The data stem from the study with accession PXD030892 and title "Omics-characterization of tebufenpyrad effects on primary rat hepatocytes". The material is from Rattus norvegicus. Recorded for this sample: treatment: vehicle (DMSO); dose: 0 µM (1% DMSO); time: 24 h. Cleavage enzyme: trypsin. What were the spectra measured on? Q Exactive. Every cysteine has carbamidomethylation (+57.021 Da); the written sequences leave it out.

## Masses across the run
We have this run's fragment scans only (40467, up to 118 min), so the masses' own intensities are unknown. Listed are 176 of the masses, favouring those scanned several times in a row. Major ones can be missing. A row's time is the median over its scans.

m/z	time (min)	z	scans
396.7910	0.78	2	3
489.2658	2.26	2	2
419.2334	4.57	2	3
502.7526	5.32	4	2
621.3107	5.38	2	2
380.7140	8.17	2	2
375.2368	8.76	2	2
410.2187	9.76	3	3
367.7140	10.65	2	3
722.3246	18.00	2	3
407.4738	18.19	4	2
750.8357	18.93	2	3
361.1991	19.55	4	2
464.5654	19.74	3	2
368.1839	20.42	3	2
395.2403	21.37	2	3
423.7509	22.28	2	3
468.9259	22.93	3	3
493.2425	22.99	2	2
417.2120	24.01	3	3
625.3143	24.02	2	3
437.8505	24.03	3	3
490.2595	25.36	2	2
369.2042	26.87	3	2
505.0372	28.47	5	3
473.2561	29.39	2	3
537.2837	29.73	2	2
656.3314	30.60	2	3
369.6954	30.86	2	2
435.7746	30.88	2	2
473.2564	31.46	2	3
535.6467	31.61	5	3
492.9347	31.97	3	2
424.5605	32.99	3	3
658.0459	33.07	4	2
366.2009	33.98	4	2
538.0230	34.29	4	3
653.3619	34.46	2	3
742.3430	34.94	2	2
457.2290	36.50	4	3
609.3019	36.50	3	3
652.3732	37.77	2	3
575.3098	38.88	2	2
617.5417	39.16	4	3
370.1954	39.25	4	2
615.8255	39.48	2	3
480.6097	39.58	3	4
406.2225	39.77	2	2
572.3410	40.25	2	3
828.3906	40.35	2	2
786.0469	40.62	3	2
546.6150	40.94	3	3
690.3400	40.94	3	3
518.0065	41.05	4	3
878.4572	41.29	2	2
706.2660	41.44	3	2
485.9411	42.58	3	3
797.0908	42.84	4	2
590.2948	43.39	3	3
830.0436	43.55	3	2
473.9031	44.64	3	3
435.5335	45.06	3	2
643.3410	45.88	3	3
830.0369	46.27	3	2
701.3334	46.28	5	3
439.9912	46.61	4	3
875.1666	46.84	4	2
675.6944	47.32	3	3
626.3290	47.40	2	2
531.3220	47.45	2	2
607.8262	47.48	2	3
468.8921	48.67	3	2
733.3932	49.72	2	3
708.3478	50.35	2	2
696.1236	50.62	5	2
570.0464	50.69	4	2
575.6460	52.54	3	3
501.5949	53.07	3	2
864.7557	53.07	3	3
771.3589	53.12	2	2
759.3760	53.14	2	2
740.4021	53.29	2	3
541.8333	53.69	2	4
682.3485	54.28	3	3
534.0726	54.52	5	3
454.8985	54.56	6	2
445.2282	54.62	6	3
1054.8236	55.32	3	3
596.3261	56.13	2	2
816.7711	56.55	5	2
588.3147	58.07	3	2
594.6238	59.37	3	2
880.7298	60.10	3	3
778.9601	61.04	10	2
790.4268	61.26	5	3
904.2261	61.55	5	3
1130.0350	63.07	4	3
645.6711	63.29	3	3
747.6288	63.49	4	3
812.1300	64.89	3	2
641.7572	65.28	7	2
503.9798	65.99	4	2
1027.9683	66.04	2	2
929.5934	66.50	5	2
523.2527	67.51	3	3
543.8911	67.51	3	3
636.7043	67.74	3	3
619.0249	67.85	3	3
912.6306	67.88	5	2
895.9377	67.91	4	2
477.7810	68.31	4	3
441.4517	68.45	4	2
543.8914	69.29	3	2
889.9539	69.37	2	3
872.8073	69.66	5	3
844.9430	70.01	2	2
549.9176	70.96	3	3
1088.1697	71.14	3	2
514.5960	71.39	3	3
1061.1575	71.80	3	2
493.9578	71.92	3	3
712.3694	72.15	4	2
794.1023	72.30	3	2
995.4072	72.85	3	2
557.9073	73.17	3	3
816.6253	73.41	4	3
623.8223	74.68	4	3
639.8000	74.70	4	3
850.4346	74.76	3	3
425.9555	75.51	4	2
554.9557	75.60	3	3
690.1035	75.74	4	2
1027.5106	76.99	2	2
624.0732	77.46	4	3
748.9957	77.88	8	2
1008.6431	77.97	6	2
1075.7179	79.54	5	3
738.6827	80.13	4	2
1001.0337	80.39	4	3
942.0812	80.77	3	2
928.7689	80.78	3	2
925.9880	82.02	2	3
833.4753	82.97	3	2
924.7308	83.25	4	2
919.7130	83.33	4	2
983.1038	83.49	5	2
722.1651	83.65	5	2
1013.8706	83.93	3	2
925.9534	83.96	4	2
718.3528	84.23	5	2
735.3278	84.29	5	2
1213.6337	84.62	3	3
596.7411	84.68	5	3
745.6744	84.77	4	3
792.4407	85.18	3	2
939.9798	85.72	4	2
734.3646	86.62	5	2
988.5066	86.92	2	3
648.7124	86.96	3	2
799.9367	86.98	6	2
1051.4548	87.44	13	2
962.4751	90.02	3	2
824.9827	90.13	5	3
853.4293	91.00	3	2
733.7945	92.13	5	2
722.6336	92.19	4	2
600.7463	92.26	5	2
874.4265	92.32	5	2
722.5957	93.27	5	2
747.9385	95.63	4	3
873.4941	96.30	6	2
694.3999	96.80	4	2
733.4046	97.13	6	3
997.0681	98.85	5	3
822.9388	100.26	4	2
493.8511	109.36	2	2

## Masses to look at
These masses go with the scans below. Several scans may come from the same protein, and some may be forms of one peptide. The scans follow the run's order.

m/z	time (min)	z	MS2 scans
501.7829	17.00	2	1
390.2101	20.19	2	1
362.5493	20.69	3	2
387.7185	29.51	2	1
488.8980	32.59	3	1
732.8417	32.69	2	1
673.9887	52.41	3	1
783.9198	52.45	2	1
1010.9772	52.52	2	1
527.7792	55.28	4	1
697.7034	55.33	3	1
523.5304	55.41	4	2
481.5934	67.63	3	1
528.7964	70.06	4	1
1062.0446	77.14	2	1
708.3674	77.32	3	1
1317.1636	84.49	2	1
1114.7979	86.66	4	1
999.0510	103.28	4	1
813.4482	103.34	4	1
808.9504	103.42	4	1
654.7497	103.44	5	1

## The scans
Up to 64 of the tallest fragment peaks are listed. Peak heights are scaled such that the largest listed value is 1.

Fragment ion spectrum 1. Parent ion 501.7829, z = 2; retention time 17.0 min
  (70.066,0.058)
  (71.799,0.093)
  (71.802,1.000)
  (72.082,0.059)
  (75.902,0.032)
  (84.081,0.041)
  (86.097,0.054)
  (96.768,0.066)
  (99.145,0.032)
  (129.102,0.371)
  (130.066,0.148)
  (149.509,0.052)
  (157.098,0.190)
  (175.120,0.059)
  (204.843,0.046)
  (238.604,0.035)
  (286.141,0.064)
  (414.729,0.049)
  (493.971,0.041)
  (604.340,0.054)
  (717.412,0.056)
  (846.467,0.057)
Top hit: GVELSDVKR
Posterior probability: 99%
Protein: Complement component C9 (C9, Q62930)
Fragment ions:
  (70.066,0.058) <unknown>
  (71.799,0.093) <unknown>
  (71.802,1.000) <unknown>
  (72.082,0.059) <immonium V>
  (75.902,0.032) <unknown>
  (84.081,0.041) <immonium K-NH3>
  (86.097,0.054) <immonium L/I>
  (96.768,0.066) <unknown>
  (99.145,0.032) <unknown>
  (129.102,0.371) <a2>
  (130.066,0.148) <unknown>
  (149.509,0.052) <unknown>
  (157.098,0.190) <b2>
  (175.120,0.059) <y1>
  (204.843,0.046) <unknown>
  (238.604,0.035) <unknown>
  (286.141,0.064) <b3>
  (414.729,0.049) <b8^2+>
  (493.971,0.041) <unknown>
  (604.340,0.054) <y5>
  (717.412,0.056) <unknown>
  (846.467,0.057) <y7>

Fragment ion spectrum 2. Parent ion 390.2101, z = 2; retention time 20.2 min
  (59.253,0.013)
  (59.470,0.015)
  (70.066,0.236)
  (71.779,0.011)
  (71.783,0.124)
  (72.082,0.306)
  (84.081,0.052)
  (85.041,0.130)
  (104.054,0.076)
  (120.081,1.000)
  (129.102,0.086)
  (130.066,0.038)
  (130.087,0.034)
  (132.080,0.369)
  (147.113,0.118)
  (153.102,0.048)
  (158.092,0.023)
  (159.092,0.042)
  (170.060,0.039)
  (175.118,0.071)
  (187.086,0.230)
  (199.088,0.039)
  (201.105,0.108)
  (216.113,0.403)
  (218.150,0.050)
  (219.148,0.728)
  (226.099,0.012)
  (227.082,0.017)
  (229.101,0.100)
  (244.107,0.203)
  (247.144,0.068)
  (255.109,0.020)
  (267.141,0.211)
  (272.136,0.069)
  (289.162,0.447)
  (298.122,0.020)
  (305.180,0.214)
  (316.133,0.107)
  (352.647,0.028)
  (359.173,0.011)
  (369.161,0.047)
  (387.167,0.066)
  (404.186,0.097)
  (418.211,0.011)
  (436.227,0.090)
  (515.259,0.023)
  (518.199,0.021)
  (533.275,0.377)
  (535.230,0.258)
Top hit: FVPMSAK
Posterior probability: 98%
Protein: Serine protease inhibitor A3N (Serpina3n, P09006)
Fragment ions:
  (59.253,0.013) <unknown>
  (59.470,0.015) <unknown>
  (70.066,0.236) <immonium P>
  (71.779,0.011) <unknown>
  (71.783,0.124) <unknown>
  (72.082,0.306) <immonium V>
  (84.081,0.052) <immonium K-NH3>
  (85.041,0.130) <unknown>
  (104.054,0.076) <immonium M>
  (120.081,1.000) <immonium F>
  (129.102,0.086) <y1-H2O>
  (130.066,0.038) <unknown>
  (130.087,0.034) <y1-NH3>
  (132.080,0.369) <unknown>
  (147.113,0.118) <y1>
  (153.102,0.048) <unknown>
  (158.092,0.023) <unknown>
  (159.092,0.042) <unknown>
  (170.060,0.039) <unknown>
  (175.118,0.071) <unknown>
  (187.086,0.230) <unknown>
  (199.088,0.039) <unknown>
  (201.105,0.108) <int PM-CO>
  (216.113,0.403) <unknown>
  (218.150,0.050) <y2>
  (219.148,0.728) <a2>
  (226.099,0.012) <unknown>
  (227.082,0.017) <unknown>
  (229.101,0.100) <int PM>
  (244.107,0.203) <unknown>
  (247.144,0.068) <b2>
  (255.109,0.020) <unknown>
  (267.141,0.211) <y5^2+>
  (272.136,0.069) <unknown>
  (289.162,0.447) <unknown>
  (298.122,0.020) <int PMS-H2O>
  (305.180,0.214) <y3>
  (316.133,0.107) <int PMS>
  (352.647,0.028) <unknown>
  (359.173,0.011) <unknown>
  (369.161,0.047) <unknown>
  (387.167,0.066) <int PMSA>
  (404.186,0.097) <unknown>
  (418.211,0.011) <y4-H2O>
  (436.227,0.090) <y4>
  (515.259,0.023) <y5-H2O>
  (518.199,0.021) <unknown>
  (533.275,0.377) <y5>
  (535.230,0.258) <unknown>

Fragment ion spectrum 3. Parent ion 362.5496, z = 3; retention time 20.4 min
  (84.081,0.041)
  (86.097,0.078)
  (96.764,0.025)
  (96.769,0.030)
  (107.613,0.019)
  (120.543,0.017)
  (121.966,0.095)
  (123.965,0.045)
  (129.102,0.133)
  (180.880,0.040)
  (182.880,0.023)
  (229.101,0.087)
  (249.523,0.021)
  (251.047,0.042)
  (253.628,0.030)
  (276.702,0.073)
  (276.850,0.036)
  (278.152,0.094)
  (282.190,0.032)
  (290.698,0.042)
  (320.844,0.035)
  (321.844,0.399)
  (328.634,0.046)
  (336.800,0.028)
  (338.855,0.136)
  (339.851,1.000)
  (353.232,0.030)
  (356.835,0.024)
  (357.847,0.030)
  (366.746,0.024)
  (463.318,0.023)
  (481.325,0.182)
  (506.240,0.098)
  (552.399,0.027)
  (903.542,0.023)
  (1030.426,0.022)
Top hit: RPVKVPMMK
Posterior probability: 98%
Protein: Serine protease inhibitor A3N (Serpina3n, P09006)
Fragment ions:
  (84.081,0.041) <immonium K-NH3>
  (86.097,0.078) <unknown>
  (96.764,0.025) <unknown>
  (96.769,0.030) <unknown>
  (107.613,0.019) <unknown>
  (120.543,0.017) <unknown>
  (121.966,0.095) <unknown>
  (123.965,0.045) <unknown>
  (129.102,0.133) <y1-H2O>
  (180.880,0.040) <unknown>
  (182.880,0.023) <unknown>
  (229.101,0.087) <unknown>
  (249.523,0.021) <unknown>
  (251.047,0.042) <unknown>
  (253.628,0.030) <y4^2+>
  (276.702,0.073) <unknown>
  (276.850,0.036) <unknown>
  (278.152,0.094) <y2>
  (282.190,0.032) <b5-NH3^2+>
  (290.698,0.042) <b5^2+>
  (320.844,0.035) <unknown>
  (321.844,0.399) <unknown>
  (328.634,0.046) <unknown>
  (336.800,0.028) <unknown>
  (338.855,0.136) <unknown>
  (339.851,1.000) <unknown>
  (353.232,0.030) <b3>
  (356.835,0.024) <unknown>
  (357.847,0.030) <unknown>
  (366.746,0.024) <unknown>
  (463.318,0.023) <b4-H2O>
  (481.325,0.182) <b4>
  (506.240,0.098) <y4>
  (552.399,0.027) <unknown>
  (903.542,0.023) <unknown>
  (1030.426,0.022) <unknown>

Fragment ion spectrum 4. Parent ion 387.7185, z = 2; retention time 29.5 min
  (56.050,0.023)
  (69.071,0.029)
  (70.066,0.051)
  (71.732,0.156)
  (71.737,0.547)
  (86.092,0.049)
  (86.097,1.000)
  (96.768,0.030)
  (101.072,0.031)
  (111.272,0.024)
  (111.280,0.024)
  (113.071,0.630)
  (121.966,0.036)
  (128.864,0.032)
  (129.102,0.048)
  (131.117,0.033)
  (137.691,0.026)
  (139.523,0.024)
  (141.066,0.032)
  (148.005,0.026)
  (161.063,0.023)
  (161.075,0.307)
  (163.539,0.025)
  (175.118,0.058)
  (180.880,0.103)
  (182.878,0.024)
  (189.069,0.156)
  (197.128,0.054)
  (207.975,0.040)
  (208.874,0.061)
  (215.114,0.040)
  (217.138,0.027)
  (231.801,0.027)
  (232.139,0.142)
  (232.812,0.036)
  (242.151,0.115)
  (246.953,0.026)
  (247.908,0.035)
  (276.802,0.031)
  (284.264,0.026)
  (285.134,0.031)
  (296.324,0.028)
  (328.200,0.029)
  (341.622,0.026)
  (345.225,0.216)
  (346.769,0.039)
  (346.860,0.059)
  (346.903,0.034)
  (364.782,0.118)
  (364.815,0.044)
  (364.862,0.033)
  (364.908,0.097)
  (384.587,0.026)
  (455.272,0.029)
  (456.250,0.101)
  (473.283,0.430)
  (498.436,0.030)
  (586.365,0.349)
Top hit: GMIQLGR
Posterior probability: 99%
Protein: Complement component C9 (C9, Q62930)
Fragment ions:
  (56.050,0.023) <unknown>
  (69.071,0.029) <unknown>
  (70.066,0.051) <unknown>
  (71.732,0.156) <unknown>
  (71.737,0.547) <unknown>
  (86.092,0.049) <unknown>
  (86.097,1.000) <immonium L/I>
  (96.768,0.030) <unknown>
  (101.072,0.031) <immonium Q>
  (111.272,0.024) <unknown>
  (111.280,0.024) <unknown>
  (113.071,0.630) <unknown>
  (121.966,0.036) <unknown>
  (128.864,0.032) <unknown>
  (129.102,0.048) <unknown>
  (131.117,0.033) <unknown>
  (137.691,0.026) <unknown>
  (139.523,0.024) <unknown>
  (141.066,0.032) <unknown>
  (148.005,0.026) <unknown>
  (161.063,0.023) <unknown>
  (161.075,0.307) <a2>
  (163.539,0.025) <unknown>
  (175.118,0.058) <y1>
  (180.880,0.103) <unknown>
  (182.878,0.024) <unknown>
  (189.069,0.156) <b2>
  (197.128,0.054) <unknown>
  (207.975,0.040) <unknown>
  (208.874,0.061) <unknown>
  (215.114,0.040) <y2-NH3>
  (217.138,0.027) <unknown>
  (231.801,0.027) <unknown>
  (232.139,0.142) <y2>
  (232.812,0.036) <unknown>
  (242.151,0.115) <int IQ>
  (246.953,0.026) <unknown>
  (247.908,0.035) <unknown>
  (276.802,0.031) <unknown>
  (284.264,0.026) <unknown>
  (285.134,0.031) <unknown>
  (296.324,0.028) <unknown>
  (328.200,0.029) <y3-NH3>
  (341.622,0.026) <unknown>
  (345.225,0.216) <y3>
  (346.769,0.039) <unknown>
  (346.860,0.059) <unknown>
  (346.903,0.034) <unknown>
  (364.782,0.118) <unknown>
  (364.815,0.044) <unknown>
  (364.862,0.033) <unknown>
  (364.908,0.097) <unknown>
  (384.587,0.026) <unknown>
  (455.272,0.029) <y4-H2O>
  (456.250,0.101) <y4-NH3>
  (473.283,0.430) <y4>
  (498.436,0.030) <unknown>
  (586.365,0.349) <y5>

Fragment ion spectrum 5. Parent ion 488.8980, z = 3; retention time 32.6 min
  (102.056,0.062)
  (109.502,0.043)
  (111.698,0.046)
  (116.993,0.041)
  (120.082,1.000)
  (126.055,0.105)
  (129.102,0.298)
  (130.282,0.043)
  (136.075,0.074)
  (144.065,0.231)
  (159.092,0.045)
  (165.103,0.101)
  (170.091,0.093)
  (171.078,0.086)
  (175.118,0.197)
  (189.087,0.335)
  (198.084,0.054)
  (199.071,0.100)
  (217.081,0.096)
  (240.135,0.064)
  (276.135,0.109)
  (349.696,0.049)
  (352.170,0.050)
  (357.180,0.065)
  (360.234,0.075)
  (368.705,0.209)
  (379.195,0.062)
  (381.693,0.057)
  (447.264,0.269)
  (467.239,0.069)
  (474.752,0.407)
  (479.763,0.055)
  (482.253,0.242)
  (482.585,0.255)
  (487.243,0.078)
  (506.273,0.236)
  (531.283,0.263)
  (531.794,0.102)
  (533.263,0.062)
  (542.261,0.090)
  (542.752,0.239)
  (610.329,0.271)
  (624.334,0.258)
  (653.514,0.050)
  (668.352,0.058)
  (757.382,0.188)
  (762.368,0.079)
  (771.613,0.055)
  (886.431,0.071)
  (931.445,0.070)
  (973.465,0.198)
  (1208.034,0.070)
Top hit: DTFQSEFYSGKR
Posterior probability: 99%
Protein: Serine protease inhibitor A3N (Serpina3n, P09006)
Fragment ions:
  (102.056,0.062) <immonium E>
  (109.502,0.043) <unknown>
  (111.698,0.046) <unknown>
  (116.993,0.041) <unknown>
  (120.082,1.000) <immonium F>
  (126.055,0.105) <unknown>
  (129.102,0.298) <unknown>
  (130.282,0.043) <unknown>
  (136.075,0.074) <immonium Y>
  (144.065,0.231) <unknown>
  (159.092,0.045) <unknown>
  (165.103,0.101) <unknown>
  (170.091,0.093) <unknown>
  (171.078,0.086) <unknown>
  (175.118,0.197) <y1>
  (189.087,0.335) <a2>
  (198.084,0.054) <unknown>
  (199.071,0.100) <b2-H2O>
  (217.081,0.096) <b2>
  (240.135,0.064) <unknown>
  (276.135,0.109) <int FQ>
  (349.696,0.049) <unknown>
  (352.170,0.050) <unknown>
  (357.180,0.065) <unknown>
  (360.234,0.075) <y3>
  (368.705,0.209) <unknown>
  (379.195,0.062) <y6^2+>
  (381.693,0.057) <unknown>
  (447.264,0.269) <y4>
  (467.239,0.069) <unknown>
  (474.752,0.407) <unknown>
  (479.763,0.055) <unknown>
  (482.253,0.242) <unknown>
  (482.585,0.255) <unknown>
  (487.243,0.078) <y8^2+>
  (506.273,0.236) <unknown>
  (531.283,0.263) <unknown>
  (531.794,0.102) <unknown>
  (533.263,0.062) <unknown>
  (542.261,0.090) <y9-H2O^2+>
  (542.752,0.239) <y9-NH3^2+>
  (610.329,0.271) <y5>
  (624.334,0.258) <unknown>
  (653.514,0.050) <unknown>
  (668.352,0.058) <unknown>
  (757.382,0.188) <unknown>
  (762.368,0.079) <unknown>
  (771.613,0.055) <unknown>
  (886.431,0.071) <y7>
  (931.445,0.070) <unknown>
  (973.465,0.198) <y8>
  (1208.034,0.070) <unknown>

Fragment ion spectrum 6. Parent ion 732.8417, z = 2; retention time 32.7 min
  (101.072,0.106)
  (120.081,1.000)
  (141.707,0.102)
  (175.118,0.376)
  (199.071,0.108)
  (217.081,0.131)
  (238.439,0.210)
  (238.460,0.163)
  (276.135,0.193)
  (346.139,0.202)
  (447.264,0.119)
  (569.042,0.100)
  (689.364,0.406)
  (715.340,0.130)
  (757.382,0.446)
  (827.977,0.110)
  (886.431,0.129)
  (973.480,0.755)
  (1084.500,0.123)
Same neutral mass as scan 5, in a different charge state and at about the same time. Shared peaks include scan 5's b2, y1, y4, y7 and y8.
Top hit: DTFQSEFYSGKR
Posterior probability: 90%
Protein: Serine protease inhibitor A3N (Serpina3n, P09006)
Fragment ions:
  (101.072,0.106) <immonium Q>
  (120.081,1.000) <immonium F>
  (141.707,0.102) <unknown>
  (175.118,0.376) <y1>
  (199.071,0.108) <b2-H2O>
  (217.081,0.131) <b2>
  (238.439,0.210) <unknown>
  (238.460,0.163) <unknown>
  (276.135,0.193) <int FQ>
  (346.139,0.202) <b3-H2O>
  (447.264,0.119) <y4>
  (569.042,0.100) <unknown>
  (689.364,0.406) <unknown>
  (715.340,0.130) <unknown>
  (757.382,0.446) <unknown>
  (827.977,0.110) <unknown>
  (886.431,0.129) <y7>
  (973.480,0.755) <y8>
  (1084.500,0.123) <y9-NH3>

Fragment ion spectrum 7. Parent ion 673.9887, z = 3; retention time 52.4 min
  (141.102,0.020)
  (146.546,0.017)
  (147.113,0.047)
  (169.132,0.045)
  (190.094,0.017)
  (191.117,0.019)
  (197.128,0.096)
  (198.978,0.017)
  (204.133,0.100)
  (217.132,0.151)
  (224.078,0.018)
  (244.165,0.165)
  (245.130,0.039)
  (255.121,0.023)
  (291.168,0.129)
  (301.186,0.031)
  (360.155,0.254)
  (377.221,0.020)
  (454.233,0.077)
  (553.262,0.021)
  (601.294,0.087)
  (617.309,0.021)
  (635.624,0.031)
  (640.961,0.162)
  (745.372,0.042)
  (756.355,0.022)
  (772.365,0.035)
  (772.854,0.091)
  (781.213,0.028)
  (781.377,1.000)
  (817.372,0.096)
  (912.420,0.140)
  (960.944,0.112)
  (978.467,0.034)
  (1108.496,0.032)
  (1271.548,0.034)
Top hit: VPFDPRDTFQSEFYSGK
Posterior probability: 99%
Protein: Serine protease inhibitor A3N (Serpina3n, P09006)
Fragment ions:
  (141.102,0.020) <unknown>
  (146.546,0.017) <unknown>
  (147.113,0.047) <y1>
  (169.132,0.045) <a2>
  (190.094,0.017) <unknown>
  (191.117,0.019) <unknown>
  (197.128,0.096) <b2>
  (198.978,0.017) <unknown>
  (204.133,0.100) <y2>
  (217.132,0.151) <int PF-CO>
  (224.078,0.018) <unknown>
  (244.165,0.165) <unknown>
  (245.130,0.039) <int PF>
  (255.121,0.023) <unknown>
  (291.168,0.129) <y3>
  (301.186,0.031) <unknown>
  (360.155,0.254) <int PFD>
  (377.221,0.020) <unknown>
  (454.233,0.077) <y4>
  (553.262,0.021) <unknown>
  (601.294,0.087) <y5>
  (617.309,0.021) <int PRDTF>
  (635.624,0.031) <unknown>
  (640.961,0.162) <y16^3+>
  (745.372,0.042) <unknown>
  (756.355,0.022) <unknown>
  (772.365,0.035) <y13-H2O^2+>
  (772.854,0.091) <y13-NH3^2+>
  (781.213,0.028) <unknown>
  (781.377,1.000) <y13^2+>
  (817.372,0.096) <y7>
  (912.420,0.140) <y15^2+>
  (960.944,0.112) <y16^2+>
  (978.467,0.034) <unknown>
  (1108.496,0.032) <unknown>
  (1271.548,0.034) <unknown>

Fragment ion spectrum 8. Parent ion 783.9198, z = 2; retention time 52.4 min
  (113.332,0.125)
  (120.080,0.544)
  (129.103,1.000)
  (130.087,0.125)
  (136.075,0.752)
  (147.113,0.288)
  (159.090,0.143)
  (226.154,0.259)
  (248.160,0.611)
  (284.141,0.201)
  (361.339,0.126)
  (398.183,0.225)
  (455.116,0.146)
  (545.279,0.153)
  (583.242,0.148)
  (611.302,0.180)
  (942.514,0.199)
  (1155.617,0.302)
Top hit: KPWNVAFLAYETK
Posterior probability: 90%
Protein: Complement component C9 (C9, Q62930)
Fragment ions:
  (113.332,0.125) <unknown>
  (120.080,0.544) <immonium F>
  (129.103,1.000) <y1-H2O>
  (130.087,0.125) <y1-NH3>
  (136.075,0.752) <immonium Y>
  (147.113,0.288) <y1>
  (159.090,0.143) <immonium W>
  (226.154,0.259) <b2>
  (248.160,0.611) <y2>
  (284.141,0.201) <int PW>
  (361.339,0.126) <unknown>
  (398.183,0.225) <int PWN>
  (455.116,0.146) <unknown>
  (545.279,0.153) <unknown>
  (583.242,0.148) <unknown>
  (611.302,0.180) <y5>
  (942.514,0.199) <unknown>
  (1155.617,0.302) <unknown>

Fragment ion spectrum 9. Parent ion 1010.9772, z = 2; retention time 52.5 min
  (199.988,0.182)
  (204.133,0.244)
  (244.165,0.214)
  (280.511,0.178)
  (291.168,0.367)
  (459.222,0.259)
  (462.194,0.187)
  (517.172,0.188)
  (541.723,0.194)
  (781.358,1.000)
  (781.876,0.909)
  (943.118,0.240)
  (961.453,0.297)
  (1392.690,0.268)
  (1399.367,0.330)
Top hit: VPFDPRDTFQSEFYSGK isolated at M+1
Posterior probability: 60%
Protein: Serine protease inhibitor A3N (Serpina3n, P09006), if the peptide is right
Fragment ions:
  (199.988,0.182) <unknown>
  (204.133,0.244) <y2>
  (244.165,0.214) <unknown>
  (280.511,0.178) <unknown>
  (291.168,0.367) <y3>
  (459.222,0.259) <b4>
  (462.194,0.187) <unknown>
  (517.172,0.188) <unknown>
  (541.723,0.194) <unknown>
  (781.358,1.000) <y13^2+>
  (781.876,0.909) <unknown>
  (943.118,0.240) <unknown>
  (961.453,0.297) <unknown>
  (1392.690,0.268) <unknown>
  (1399.367,0.330) <unknown>

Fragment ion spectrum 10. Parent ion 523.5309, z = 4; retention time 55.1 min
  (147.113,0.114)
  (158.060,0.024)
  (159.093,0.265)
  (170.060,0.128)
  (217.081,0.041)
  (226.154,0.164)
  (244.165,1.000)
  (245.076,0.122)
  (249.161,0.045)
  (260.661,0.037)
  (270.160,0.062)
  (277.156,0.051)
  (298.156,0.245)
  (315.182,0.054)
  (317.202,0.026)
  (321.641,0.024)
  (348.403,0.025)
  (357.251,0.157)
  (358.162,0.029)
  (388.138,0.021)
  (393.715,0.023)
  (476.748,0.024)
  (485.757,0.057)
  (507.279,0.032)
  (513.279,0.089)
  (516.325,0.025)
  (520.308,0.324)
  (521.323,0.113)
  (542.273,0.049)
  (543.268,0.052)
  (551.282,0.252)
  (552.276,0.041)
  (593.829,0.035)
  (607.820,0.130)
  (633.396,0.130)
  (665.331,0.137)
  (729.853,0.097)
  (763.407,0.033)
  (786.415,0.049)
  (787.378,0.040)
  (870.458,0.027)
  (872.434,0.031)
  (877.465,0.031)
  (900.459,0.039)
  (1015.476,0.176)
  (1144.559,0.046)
Top hit: WKDSLRPSMIDELYLPK
Posterior probability: 99%
Protein: Serine protease inhibitor A3N (Serpina3n, P09006)
Fragment ions:
  (147.113,0.114) <y1>
  (158.060,0.024) <unknown>
  (159.093,0.265) <immonium W>
  (170.060,0.128) <unknown>
  (217.081,0.041) <int DE-CO>
  (226.154,0.164) <y2-H2O>
  (244.165,1.000) <y2>
  (245.076,0.122) <int DE>
  (249.161,0.045) <int LY-CO>
  (260.661,0.037) <y4^2+>
  (270.160,0.062) <unknown>
  (277.156,0.051) <int LY>
  (298.156,0.245) <b2-NH3>
  (315.182,0.054) <b2>
  (317.202,0.026) <y5^2+>
  (321.641,0.024) <unknown>
  (348.403,0.025) <unknown>
  (357.251,0.157) <y3>
  (358.162,0.029) <int IDE>
  (388.138,0.021) <unknown>
  (393.715,0.023) <b6^2+>
  (476.748,0.024) <b8-H2O^2+>
  (485.757,0.057) <b8^2+>
  (507.279,0.032) <unknown>
  (513.279,0.089) <unknown>
  (516.325,0.025) <unknown>
  (520.308,0.324) <y4>
  (521.323,0.113) <unknown>
  (542.273,0.049) <b9-H2O^2+>
  (543.268,0.052) <unknown>
  (551.282,0.252) <b9^2+>
  (552.276,0.041) <unknown>
  (593.829,0.035) <unknown>
  (607.820,0.130) <b10^2+>
  (633.396,0.130) <y5>
  (665.331,0.137) <b11^2+>
  (729.853,0.097) <b12^2+>
  (763.407,0.033) <unknown>
  (786.415,0.049) <b6>
  (787.378,0.040) <unknown>
  (870.458,0.027) <unknown>
  (872.434,0.031) <unknown>
  (877.465,0.031) <y7>
  (900.459,0.039) <unknown>
  (1015.476,0.176) <unknown>
  (1144.559,0.046) <unknown>

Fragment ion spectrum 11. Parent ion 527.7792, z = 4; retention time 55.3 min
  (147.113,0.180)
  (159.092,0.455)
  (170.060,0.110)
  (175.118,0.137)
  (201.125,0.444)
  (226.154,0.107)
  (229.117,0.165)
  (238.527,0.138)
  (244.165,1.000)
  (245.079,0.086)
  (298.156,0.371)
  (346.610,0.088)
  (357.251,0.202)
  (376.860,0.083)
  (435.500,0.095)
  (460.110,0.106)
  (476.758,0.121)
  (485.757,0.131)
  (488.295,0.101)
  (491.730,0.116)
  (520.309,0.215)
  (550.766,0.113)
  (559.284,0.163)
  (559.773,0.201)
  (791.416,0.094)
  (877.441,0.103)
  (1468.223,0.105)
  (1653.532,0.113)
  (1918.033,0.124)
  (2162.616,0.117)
Top hit: WKDSLRPSM[Oxidation]IDELYLPK isolated at M+1
Posterior probability: 90%
Protein: Serine protease inhibitor A3N (Serpina3n, P09006)
Fragment ions:
  (147.113,0.180) <y1>
  (159.092,0.455) <immonium W>
  (170.060,0.110) <unknown>
  (175.118,0.137) <unknown>
  (201.125,0.444) <int SL>
  (226.154,0.107) <y2-H2O>
  (229.117,0.165) <int ID>
  (238.527,0.138) <unknown>
  (244.165,1.000) <y2>
  (245.079,0.086) <unknown>
  (298.156,0.371) <b2-NH3>
  (346.610,0.088) <unknown>
  (357.251,0.202) <y3>
  (376.860,0.083) <unknown>
  (435.500,0.095) <unknown>
  (460.110,0.106) <unknown>
  (476.758,0.121) <b8-H2O^2+>
  (485.757,0.131) <b8^2+>
  (488.295,0.101) <unknown>
  (491.730,0.116) <unknown>
  (520.309,0.215) <y4>
  (550.766,0.113) <b9-NH3^2+>
  (559.284,0.163) <b9^2+>
  (559.773,0.201) <unknown>
  (791.416,0.094) <unknown>
  (877.441,0.103) <unknown>
  (1468.223,0.105) <unknown>
  (1653.532,0.113) <unknown>
  (1918.033,0.124) <unknown>
  (2162.616,0.117) <unknown>

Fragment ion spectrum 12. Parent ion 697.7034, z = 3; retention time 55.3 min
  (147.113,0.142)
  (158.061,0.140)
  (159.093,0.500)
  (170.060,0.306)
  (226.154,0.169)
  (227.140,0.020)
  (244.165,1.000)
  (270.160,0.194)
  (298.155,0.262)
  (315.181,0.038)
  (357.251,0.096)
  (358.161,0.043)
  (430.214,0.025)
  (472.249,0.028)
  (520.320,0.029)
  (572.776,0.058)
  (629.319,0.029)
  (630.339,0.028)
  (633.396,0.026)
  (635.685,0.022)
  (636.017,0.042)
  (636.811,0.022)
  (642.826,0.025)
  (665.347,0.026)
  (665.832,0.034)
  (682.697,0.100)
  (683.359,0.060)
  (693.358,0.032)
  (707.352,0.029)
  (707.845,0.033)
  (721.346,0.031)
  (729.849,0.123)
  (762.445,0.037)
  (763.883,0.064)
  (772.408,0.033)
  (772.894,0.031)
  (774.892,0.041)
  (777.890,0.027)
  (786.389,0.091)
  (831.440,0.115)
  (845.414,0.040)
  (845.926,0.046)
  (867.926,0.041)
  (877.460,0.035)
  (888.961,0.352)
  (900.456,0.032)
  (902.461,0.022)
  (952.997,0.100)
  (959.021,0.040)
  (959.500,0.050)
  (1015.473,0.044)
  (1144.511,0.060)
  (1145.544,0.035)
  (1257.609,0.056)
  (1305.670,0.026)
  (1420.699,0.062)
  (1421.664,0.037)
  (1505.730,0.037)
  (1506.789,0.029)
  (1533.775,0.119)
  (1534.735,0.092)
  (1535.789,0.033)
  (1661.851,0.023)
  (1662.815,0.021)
Same neutral mass as scan 10, in a different charge state and at about the same time. Recurring here: that scan's b11^2+, b12^2+, y1, y2, y3, y4, y5 and y7.
Top hit: WKDSLRPSMIDELYLPK
Posterior probability: 99%
Protein: Serine protease inhibitor A3N (Serpina3n, P09006)
Fragment ions:
  (147.113,0.142) <y1>
  (158.061,0.140) <unknown>
  (159.093,0.500) <immonium W>
  (170.060,0.306) <unknown>
  (226.154,0.169) <y2-H2O>
  (227.140,0.020) <y2-NH3>
  (244.165,1.000) <y2>
  (270.160,0.194) <unknown>
  (298.155,0.262) <b2-NH3>
  (315.181,0.038) <b2>
  (357.251,0.096) <y3>
  (358.161,0.043) <int IDE>
  (430.214,0.025) <b3>
  (472.249,0.028) <int DSLR>
  (520.320,0.029) <y4>
  (572.776,0.058) <unknown>
  (629.319,0.029) <unknown>
  (630.339,0.028) <unknown>
  (633.396,0.026) <y5>
  (635.685,0.022) <unknown>
  (636.017,0.042) <unknown>
  (636.811,0.022) <unknown>
  (642.826,0.025) <unknown>
  (665.347,0.026) <b11^2+>
  (665.832,0.034) <unknown>
  (682.697,0.100) <unknown>
  (683.359,0.060) <unknown>
  (693.358,0.032) <unknown>
  (707.352,0.029) <unknown>
  (707.845,0.033) <unknown>
  (721.346,0.031) <b12-NH3^2+>
  (729.849,0.123) <b12^2+>
  (762.445,0.037) <y6>
  (763.883,0.064) <unknown>
  (772.408,0.033) <unknown>
  (772.894,0.031) <unknown>
  (774.892,0.041) <unknown>
  (777.890,0.027) <b13-NH3^2+>
  (786.389,0.091) <b13^2+>
  (831.440,0.115) <y14^2+>
  (845.414,0.040) <unknown>
  (845.926,0.046) <unknown>
  (867.926,0.041) <b14^2+>
  (877.460,0.035) <y7>
  (888.961,0.352) <y15^2+>
  (900.456,0.032) <unknown>
  (902.461,0.022) <unknown>
  (952.997,0.100) <y16^2+>
  (959.021,0.040) <unknown>
  (959.500,0.050) <unknown>
  (1015.473,0.044) <unknown>
  (1144.511,0.060) <unknown>
  (1145.544,0.035) <unknown>
  (1257.609,0.056) <unknown>
  (1305.670,0.026) <y11>
  (1420.699,0.062) <unknown>
  (1421.664,0.037) <unknown>
  (1505.730,0.037) <unknown>
  (1506.789,0.029) <unknown>
  (1533.775,0.119) <unknown>
  (1534.735,0.092) <unknown>
  (1535.789,0.033) <unknown>
  (1661.851,0.023) <unknown>
  (1662.815,0.021) <unknown>

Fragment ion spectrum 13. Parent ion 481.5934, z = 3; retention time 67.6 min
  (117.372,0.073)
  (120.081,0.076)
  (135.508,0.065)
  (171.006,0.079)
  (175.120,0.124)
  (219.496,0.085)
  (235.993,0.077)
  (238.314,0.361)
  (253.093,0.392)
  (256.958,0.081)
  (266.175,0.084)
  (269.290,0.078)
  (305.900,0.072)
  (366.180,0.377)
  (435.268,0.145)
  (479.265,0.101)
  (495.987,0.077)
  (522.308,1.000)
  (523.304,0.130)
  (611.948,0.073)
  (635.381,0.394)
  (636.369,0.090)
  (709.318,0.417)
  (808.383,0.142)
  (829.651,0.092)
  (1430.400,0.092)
Top hit: DHIIDDVISFIR
Posterior probability: 99%
Protein: Complement component C9 (C9, Q62930)
Fragment ions:
  (117.372,0.073) <unknown>
  (120.081,0.076) <immonium F>
  (135.508,0.065) <unknown>
  (171.006,0.079) <unknown>
  (175.120,0.124) <y1>
  (219.496,0.085) <unknown>
  (235.993,0.077) <unknown>
  (238.314,0.361) <unknown>
  (253.093,0.392) <b2>
  (256.958,0.081) <unknown>
  (266.175,0.084) <unknown>
  (269.290,0.078) <unknown>
  (305.900,0.072) <unknown>
  (366.180,0.377) <b3>
  (435.268,0.145) <y3>
  (479.265,0.101) <b4>
  (495.987,0.077) <unknown>
  (522.308,1.000) <y4>
  (523.304,0.130) <unknown>
  (611.948,0.073) <unknown>
  (635.381,0.394) <y5>
  (636.369,0.090) <unknown>
  (709.318,0.417) <b6>
  (808.383,0.142) <b7>
  (829.651,0.092) <unknown>
  (1430.400,0.092) <unknown>

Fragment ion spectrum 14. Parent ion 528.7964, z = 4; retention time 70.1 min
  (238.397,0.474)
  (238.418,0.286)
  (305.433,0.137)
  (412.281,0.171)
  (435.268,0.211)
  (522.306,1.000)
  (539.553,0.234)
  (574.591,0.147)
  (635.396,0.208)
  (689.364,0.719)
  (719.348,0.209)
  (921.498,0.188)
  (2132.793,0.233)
Top hit: VVNISRDHIIDDVISFIR isolated at M+1
Posterior probability: 90%
Protein: Complement component C9 (C9, Q62930)
Fragment ions:
  (238.397,0.474) <unknown>
  (238.418,0.286) <unknown>
  (305.433,0.137) <unknown>
  (412.281,0.171) <unknown>
  (435.268,0.211) <y3>
  (522.306,1.000) <y4>
  (539.553,0.234) <unknown>
  (574.591,0.147) <unknown>
  (635.396,0.208) <y5>
  (689.364,0.719) <b12^2+>
  (719.348,0.209) <unknown>
  (921.498,0.188) <b8>
  (2132.793,0.233) <unknown>

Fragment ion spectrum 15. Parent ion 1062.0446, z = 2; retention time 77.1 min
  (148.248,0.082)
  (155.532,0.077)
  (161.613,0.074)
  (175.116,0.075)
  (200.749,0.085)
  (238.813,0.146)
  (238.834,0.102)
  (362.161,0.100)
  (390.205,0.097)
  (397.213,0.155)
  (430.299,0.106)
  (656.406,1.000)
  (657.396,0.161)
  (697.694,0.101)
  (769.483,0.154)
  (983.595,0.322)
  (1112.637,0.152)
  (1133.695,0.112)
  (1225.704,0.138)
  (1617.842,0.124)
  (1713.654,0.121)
Top hit: FSISADYNLEDVLPELGIK
Posterior probability: 90%
Protein: Serine protease inhibitor A3N (Serpina3n, P09006)
Fragment ions:
  (148.248,0.082) <unknown>
  (155.532,0.077) <unknown>
  (161.613,0.074) <unknown>
  (175.116,0.075) <unknown>
  (200.749,0.085) <unknown>
  (238.813,0.146) <unknown>
  (238.834,0.102) <unknown>
  (362.161,0.100) <unknown>
  (390.205,0.097) <unknown>
  (397.213,0.155) <int PELG>
  (430.299,0.106) <y4>
  (656.406,1.000) <y6>
  (657.396,0.161) <unknown>
  (697.694,0.101) <unknown>
  (769.483,0.154) <y7>
  (983.595,0.322) <y9>
  (1112.637,0.152) <y10>
  (1133.695,0.112) <unknown>
  (1225.704,0.138) <y11>
  (1617.842,0.124) <y14>
  (1713.654,0.121) <unknown>

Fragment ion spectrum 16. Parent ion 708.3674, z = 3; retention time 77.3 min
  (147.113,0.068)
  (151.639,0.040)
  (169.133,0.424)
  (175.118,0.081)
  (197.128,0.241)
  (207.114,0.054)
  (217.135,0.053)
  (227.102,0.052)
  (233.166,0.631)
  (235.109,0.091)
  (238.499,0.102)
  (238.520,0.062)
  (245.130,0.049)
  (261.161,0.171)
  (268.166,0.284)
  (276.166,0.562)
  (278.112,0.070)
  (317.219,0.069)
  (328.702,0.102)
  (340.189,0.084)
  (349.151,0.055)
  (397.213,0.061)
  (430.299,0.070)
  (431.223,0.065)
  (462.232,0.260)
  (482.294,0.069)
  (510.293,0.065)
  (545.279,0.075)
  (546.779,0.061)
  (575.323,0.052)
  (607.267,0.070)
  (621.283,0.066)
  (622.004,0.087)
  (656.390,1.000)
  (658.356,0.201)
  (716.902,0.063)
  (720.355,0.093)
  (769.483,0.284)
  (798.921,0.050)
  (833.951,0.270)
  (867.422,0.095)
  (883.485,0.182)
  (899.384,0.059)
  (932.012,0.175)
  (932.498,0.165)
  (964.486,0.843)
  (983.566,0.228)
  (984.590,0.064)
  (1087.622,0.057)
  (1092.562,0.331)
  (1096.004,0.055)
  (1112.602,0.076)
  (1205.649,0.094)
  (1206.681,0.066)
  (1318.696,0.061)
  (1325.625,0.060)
Top hit: FSISADYNLEDVLPELGIK
Posterior probability: 99%
Protein: Serine protease inhibitor A3N (Serpina3n, P09006)
Fragment ions:
  (147.113,0.068) <y1>
  (151.639,0.040) <unknown>
  (169.133,0.424) <unknown>
  (175.118,0.081) <unknown>
  (197.128,0.241) <unknown>
  (207.114,0.054) <a2>
  (217.135,0.053) <unknown>
  (227.102,0.052) <unknown>
  (233.166,0.631) <unknown>
  (235.109,0.091) <b2>
  (238.499,0.102) <unknown>
  (238.520,0.062) <unknown>
  (245.130,0.049) <unknown>
  (261.161,0.171) <unknown>
  (268.166,0.284) <unknown>
  (276.166,0.562) <unknown>
  (278.112,0.070) <unknown>
  (317.219,0.069) <y3>
  (328.702,0.102) <y6^2+>
  (340.189,0.084) <unknown>
  (349.151,0.055) <unknown>
  (397.213,0.061) <unknown>
  (430.299,0.070) <y4>
  (431.223,0.065) <unknown>
  (462.232,0.260) <unknown>
  (482.294,0.069) <unknown>
  (510.293,0.065) <int PELGI>
  (545.279,0.075) <unknown>
  (546.779,0.061) <unknown>
  (575.323,0.052) <unknown>
  (607.267,0.070) <unknown>
  (621.283,0.066) <b6>
  (622.004,0.087) <unknown>
  (656.390,1.000) <y6>
  (658.356,0.201) <unknown>
  (716.902,0.063) <unknown>
  (720.355,0.093) <unknown>
  (769.483,0.284) <y7>
  (798.921,0.050) <unknown>
  (833.951,0.270) <unknown>
  (867.422,0.095) <unknown>
  (883.485,0.182) <unknown>
  (899.384,0.059) <unknown>
  (932.012,0.175) <unknown>
  (932.498,0.165) <unknown>
  (964.486,0.843) <unknown>
  (983.566,0.228) <y9>
  (984.590,0.064) <unknown>
  (1087.622,0.057) <unknown>
  (1092.562,0.331) <unknown>
  (1096.004,0.055) <unknown>
  (1112.602,0.076) <y10>
  (1205.649,0.094) <unknown>
  (1206.681,0.066) <unknown>
  (1318.696,0.061) <unknown>
  (1325.625,0.060) <unknown>
Likely interfering peptide: LFPVAYNLIKPFLSEDTR/3 at m/z 708.39, with 175.118 [y1] | 261.161 [b2] | 276.166 [y2] | 607.267 [y5] | 867.422 [y7] | 1092.562 [y9] | 1205.649 [y10]

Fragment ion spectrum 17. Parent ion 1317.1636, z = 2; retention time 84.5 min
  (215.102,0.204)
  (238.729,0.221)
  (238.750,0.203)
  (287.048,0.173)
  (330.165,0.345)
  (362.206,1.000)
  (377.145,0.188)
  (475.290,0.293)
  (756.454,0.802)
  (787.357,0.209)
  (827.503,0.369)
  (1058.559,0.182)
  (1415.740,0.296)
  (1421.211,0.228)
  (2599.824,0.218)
Top hit: TIDVNDFINWASSLDDAPALISQK
Posterior probability: 90%
Protein: Complement component C9 (C9, Q62930)
Fragment ions:
  (215.102,0.204) <int DV>
  (238.729,0.221) <unknown>
  (238.750,0.203) <unknown>
  (287.048,0.173) <unknown>
  (330.165,0.345) <b3>
  (362.206,1.000) <y3>
  (377.145,0.188) <int NDF>
  (475.290,0.293) <y4>
  (756.454,0.802) <y7>
  (787.357,0.209) <b7-H2O>
  (827.503,0.369) <y8>
  (1058.559,0.182) <unknown>
  (1415.740,0.296) <y14>
  (1421.211,0.228) <unknown>
  (2599.824,0.218) <unknown>

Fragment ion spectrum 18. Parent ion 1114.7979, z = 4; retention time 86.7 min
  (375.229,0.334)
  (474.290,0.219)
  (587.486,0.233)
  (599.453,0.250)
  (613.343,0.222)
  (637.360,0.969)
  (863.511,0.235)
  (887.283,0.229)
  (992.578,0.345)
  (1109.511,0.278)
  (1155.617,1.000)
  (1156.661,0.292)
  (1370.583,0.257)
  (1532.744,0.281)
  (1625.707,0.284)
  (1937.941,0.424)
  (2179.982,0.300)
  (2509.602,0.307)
Top hit: ALPVSYEKGEYFGFLETYGTHYSSSGSLGGLYELIYVLDK isolated at M+3
Posterior probability: 60%
Protein: Complement component C9 (C9, Q62930), if the peptide is right
Fragment ions:
  (375.229,0.334) <y3>
  (474.290,0.219) <y4>
  (587.486,0.233) <unknown>
  (599.453,0.250) <unknown>
  (613.343,0.222) <b6-H2O>
  (637.360,0.969) <y5>
  (863.511,0.235) <y7>
  (887.283,0.229) <unknown>
  (992.578,0.345) <y8>
  (1109.511,0.278) <unknown>
  (1155.617,1.000) <y9>
  (1156.661,0.292) <unknown>
  (1370.583,0.257) <unknown>
  (1532.744,0.281) <unknown>
  (1625.707,0.284) <unknown>
  (1937.941,0.424) <unknown>
  (2179.982,0.300) <unknown>
  (2509.602,0.307) <unknown>

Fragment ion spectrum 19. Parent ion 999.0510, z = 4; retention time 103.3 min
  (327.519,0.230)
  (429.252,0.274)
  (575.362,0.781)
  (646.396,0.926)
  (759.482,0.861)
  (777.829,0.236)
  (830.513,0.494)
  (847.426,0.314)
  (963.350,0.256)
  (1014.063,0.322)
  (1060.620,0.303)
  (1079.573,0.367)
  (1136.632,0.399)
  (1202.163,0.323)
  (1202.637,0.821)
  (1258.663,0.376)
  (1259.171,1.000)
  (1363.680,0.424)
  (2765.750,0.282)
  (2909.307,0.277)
Top hit: FVPMSAKLDPLIIAFDRPFLMIISDTETAIAPFLAK isolated at M+1
Posterior probability: 60%
Protein: Serine protease inhibitor A3N (Serpina3n, P09006), if the peptide is right
Fragment ions:
  (327.519,0.230) <unknown>
  (429.252,0.274) <int IAPF>
  (575.362,0.781) <y5>
  (646.396,0.926) <y6>
  (759.482,0.861) <y7>
  (777.829,0.236) <unknown>
  (830.513,0.494) <y8>
  (847.426,0.314) <unknown>
  (963.350,0.256) <unknown>
  (1014.063,0.322) <unknown>
  (1060.620,0.303) <y10>
  (1079.573,0.367) <unknown>
  (1136.632,0.399) <b20^2+>
  (1202.163,0.323) <b21^2+>
  (1202.637,0.821) <unknown>
  (1258.663,0.376) <y12-H2O>
  (1259.171,1.000) <unknown>
  (1363.680,0.424) <unknown>
  (2765.750,0.282) <unknown>
  (2909.307,0.277) <unknown>

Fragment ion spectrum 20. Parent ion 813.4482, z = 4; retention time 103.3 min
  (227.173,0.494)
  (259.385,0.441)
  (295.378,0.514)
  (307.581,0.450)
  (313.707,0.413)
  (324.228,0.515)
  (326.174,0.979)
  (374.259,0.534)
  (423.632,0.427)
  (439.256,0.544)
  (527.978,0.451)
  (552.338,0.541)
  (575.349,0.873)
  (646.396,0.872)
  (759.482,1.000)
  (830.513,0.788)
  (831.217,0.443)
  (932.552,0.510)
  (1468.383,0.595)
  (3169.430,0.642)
Top hit: LDPLIIAFDRPFLM[Oxidation]IISDTETAIAPFLAK isolated at M+3
Posterior probability: 85%
Runners-up: LDPLIIAFDRP[Oxidation]FLMIISDTETAIAPFLAK isolated at M+3, probability 5%
Protein: Serine protease inhibitor A3N (Serpina3n, P09006)
Fragment ions, taking the likeliest candidate:
  (227.173,0.494) <unknown>
  (259.385,0.441) <unknown>
  (295.378,0.514) <unknown>
  (307.581,0.450) <unknown>
  (313.707,0.413) <unknown>
  (324.228,0.515) <int PLI>
  (326.174,0.979) <b3>
  (374.259,0.534) <unknown>
  (423.632,0.427) <unknown>
  (439.256,0.544) <b4>
  (527.978,0.451) <unknown>
  (552.338,0.541) <b5>
  (575.349,0.873) <y5>
  (646.396,0.872) <y6>
  (759.482,1.000) <y7>
  (830.513,0.788) <y8>
  (831.217,0.443) <unknown>
  (932.552,0.510) <unknown>
  (1468.383,0.595) <unknown>
  (3169.430,0.642) <unknown>

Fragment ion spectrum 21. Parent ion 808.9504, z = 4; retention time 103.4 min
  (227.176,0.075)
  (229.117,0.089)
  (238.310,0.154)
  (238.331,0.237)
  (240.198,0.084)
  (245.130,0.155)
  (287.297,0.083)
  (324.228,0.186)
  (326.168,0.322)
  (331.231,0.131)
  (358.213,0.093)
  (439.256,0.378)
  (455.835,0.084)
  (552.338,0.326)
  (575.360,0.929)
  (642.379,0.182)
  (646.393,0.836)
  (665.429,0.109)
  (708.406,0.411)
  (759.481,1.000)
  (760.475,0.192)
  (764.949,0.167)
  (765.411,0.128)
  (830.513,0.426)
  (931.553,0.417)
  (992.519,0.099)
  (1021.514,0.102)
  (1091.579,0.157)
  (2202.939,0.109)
Top hit: LDPLIIAFDRPFLMIISDTETAIAPFLAK isolated at M+1
Posterior probability: 90%
Protein: Serine protease inhibitor A3N (Serpina3n, P09006)
Fragment ions:
  (227.176,0.075) <int LI>
  (229.117,0.089) <b2>
  (238.310,0.154) <unknown>
  (238.331,0.237) <unknown>
  (240.198,0.084) <unknown>
  (245.130,0.155) <int PF>
  (287.297,0.083) <unknown>
  (324.228,0.186) <int PLI>
  (326.168,0.322) <b3>
  (331.231,0.131) <y3>
  (358.213,0.093) <int PFL>
  (439.256,0.378) <b4>
  (455.835,0.084) <unknown>
  (552.338,0.326) <b5>
  (575.360,0.929) <y5>
  (642.379,0.182) <unknown>
  (646.393,0.836) <y6>
  (665.429,0.109) <b6>
  (708.406,0.411) <unknown>
  (759.481,1.000) <y7>
  (760.475,0.192) <unknown>
  (764.949,0.167) <unknown>
  (765.411,0.128) <unknown>
  (830.513,0.426) <y8>
  (931.553,0.417) <y9>
  (992.519,0.099) <unknown>
  (1021.514,0.102) <unknown>
  (1091.579,0.157) <unknown>
  (2202.939,0.109) <unknown>

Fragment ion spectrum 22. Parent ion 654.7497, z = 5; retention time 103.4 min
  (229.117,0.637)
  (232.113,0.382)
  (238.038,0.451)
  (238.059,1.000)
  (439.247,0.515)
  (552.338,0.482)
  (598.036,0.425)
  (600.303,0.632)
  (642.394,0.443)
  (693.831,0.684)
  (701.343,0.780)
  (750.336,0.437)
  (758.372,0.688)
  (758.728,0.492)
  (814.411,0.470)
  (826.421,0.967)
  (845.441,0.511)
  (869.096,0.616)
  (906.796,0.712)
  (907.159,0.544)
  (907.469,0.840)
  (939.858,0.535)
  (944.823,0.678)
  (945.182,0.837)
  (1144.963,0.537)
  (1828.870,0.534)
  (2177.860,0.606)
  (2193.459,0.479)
Top hit: LDPLIIAFDRPFLMIISDTETAIAPFLAK + a calcium ion in place of two protons (+37.947 Da) (site open)
Posterior probability: 40%
Protein: Serine protease inhibitor A3N (Serpina3n, P09006), if the peptide is right
Fragment ions:
  (229.117,0.637) <b2>
  (232.113,0.382) <unknown>
  (238.038,0.451) <unknown>
  (238.059,1.000) <unknown>
  (439.247,0.515) <b4>
  (552.338,0.482) <b5>
  (598.036,0.425) <unknown>
  (600.303,0.632) <y11^2+>
  (642.394,0.443) <unknown>
  (693.831,0.684) <unknown>
  (701.343,0.780) <y13^2+>
  (750.336,0.437) <unknown>
  (758.372,0.688) <unknown>
  (758.728,0.492) <unknown>
  (814.411,0.470) <y15^2+>
  (826.421,0.967) <unknown>
  (845.441,0.511) <y22^3+>
  (869.096,0.616) <y23^3+>
  (906.796,0.712) <y24^3+>
  (907.159,0.544) <unknown>
  (907.469,0.840) <unknown>
  (939.858,0.535) <unknown>
  (944.823,0.678) <unknown>
  (945.182,0.837) <unknown>
  (1144.963,0.537) <unknown>
  (1828.870,0.534) <unknown>
  (2177.860,0.606) <unknown>
  (2193.459,0.479) <unknown>

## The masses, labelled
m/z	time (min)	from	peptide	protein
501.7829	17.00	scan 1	GVELSDVKR	C9
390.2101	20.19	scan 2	FVPMSAK	Serpina3n
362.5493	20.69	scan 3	RPVKVPMMK	Serpina3n
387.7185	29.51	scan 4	GMIQLGR	C9
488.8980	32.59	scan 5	DTFQSEFYSGKR	Serpina3n
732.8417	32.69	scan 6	DTFQSEFYSGKR	Serpina3n
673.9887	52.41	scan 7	VPFDPRDTFQSEFYSGK	Serpina3n
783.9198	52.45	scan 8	KPWNVAFLAYETK	C9
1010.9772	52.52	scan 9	VPFDPRDTFQSEFYSGK isolated at M+1 (uncertain)	Serpina3n, if the peptide is right
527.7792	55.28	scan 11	WKDSLRPSM[Oxidation]IDELYLPK isolated at M+1	Serpina3n
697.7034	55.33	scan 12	WKDSLRPSMIDELYLPK	Serpina3n
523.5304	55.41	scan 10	WKDSLRPSMIDELYLPK	Serpina3n
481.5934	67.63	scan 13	DHIIDDVISFIR	C9
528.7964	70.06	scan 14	VVNISRDHIIDDVISFIR isolated at M+1	C9
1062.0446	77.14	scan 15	FSISADYNLEDVLPELGIK	Serpina3n
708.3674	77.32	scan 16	FSISADYNLEDVLPELGIK	Serpina3n
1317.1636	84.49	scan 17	TIDVNDFINWASSLDDAPALISQK	C9
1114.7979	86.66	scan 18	ALPVSYEKGEYFGFLETYGTHYSSSGSLGGLYELIYVLDK isolated at M+3 (uncertain)	C9, if the peptide is right
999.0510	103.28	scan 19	FVPMSAKLDPLIIAFDRPFLMIISDTETAIAPFLAK isolated at M+1 (uncertain)	Serpina3n, if the peptide is right
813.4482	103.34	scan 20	LDPLIIAFDRPFLM[Oxidation]IISDTETAIAPFLAK isolated at M+3 (site uncertain)	Serpina3n
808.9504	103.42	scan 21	LDPLIIAFDRPFLMIISDTETAIAPFLAK isolated at M+1	Serpina3n
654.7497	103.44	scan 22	LDPLIIAFDRPFLMIISDTETAIAPFLAK, carrying a calcium ion in place of two protons (+37.947 Da) at an undetermined site (only a guess)	Serpina3n, if the peptide is right

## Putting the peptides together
- Scans 1, 4, 8, 13, 14 and 17: 6 peptides of Complement component C9 (C9, Q62930). These scans cover residues 193-205, 301-307, 373-381, 421-438 and 458-481 of its 554 residues. Scan 18 may belong here too.
- Scans 2, 3, 5, 6, 7, 10, 11, 12, 15, 16, 20 and 21: 7 peptides of Serine protease inhibitor A3N (Serpina3n, P09006). These scans cover residues 217-243, 297-332 and 378-413 of its 418 residues. Scans 9, 19 and 22 may belong here too.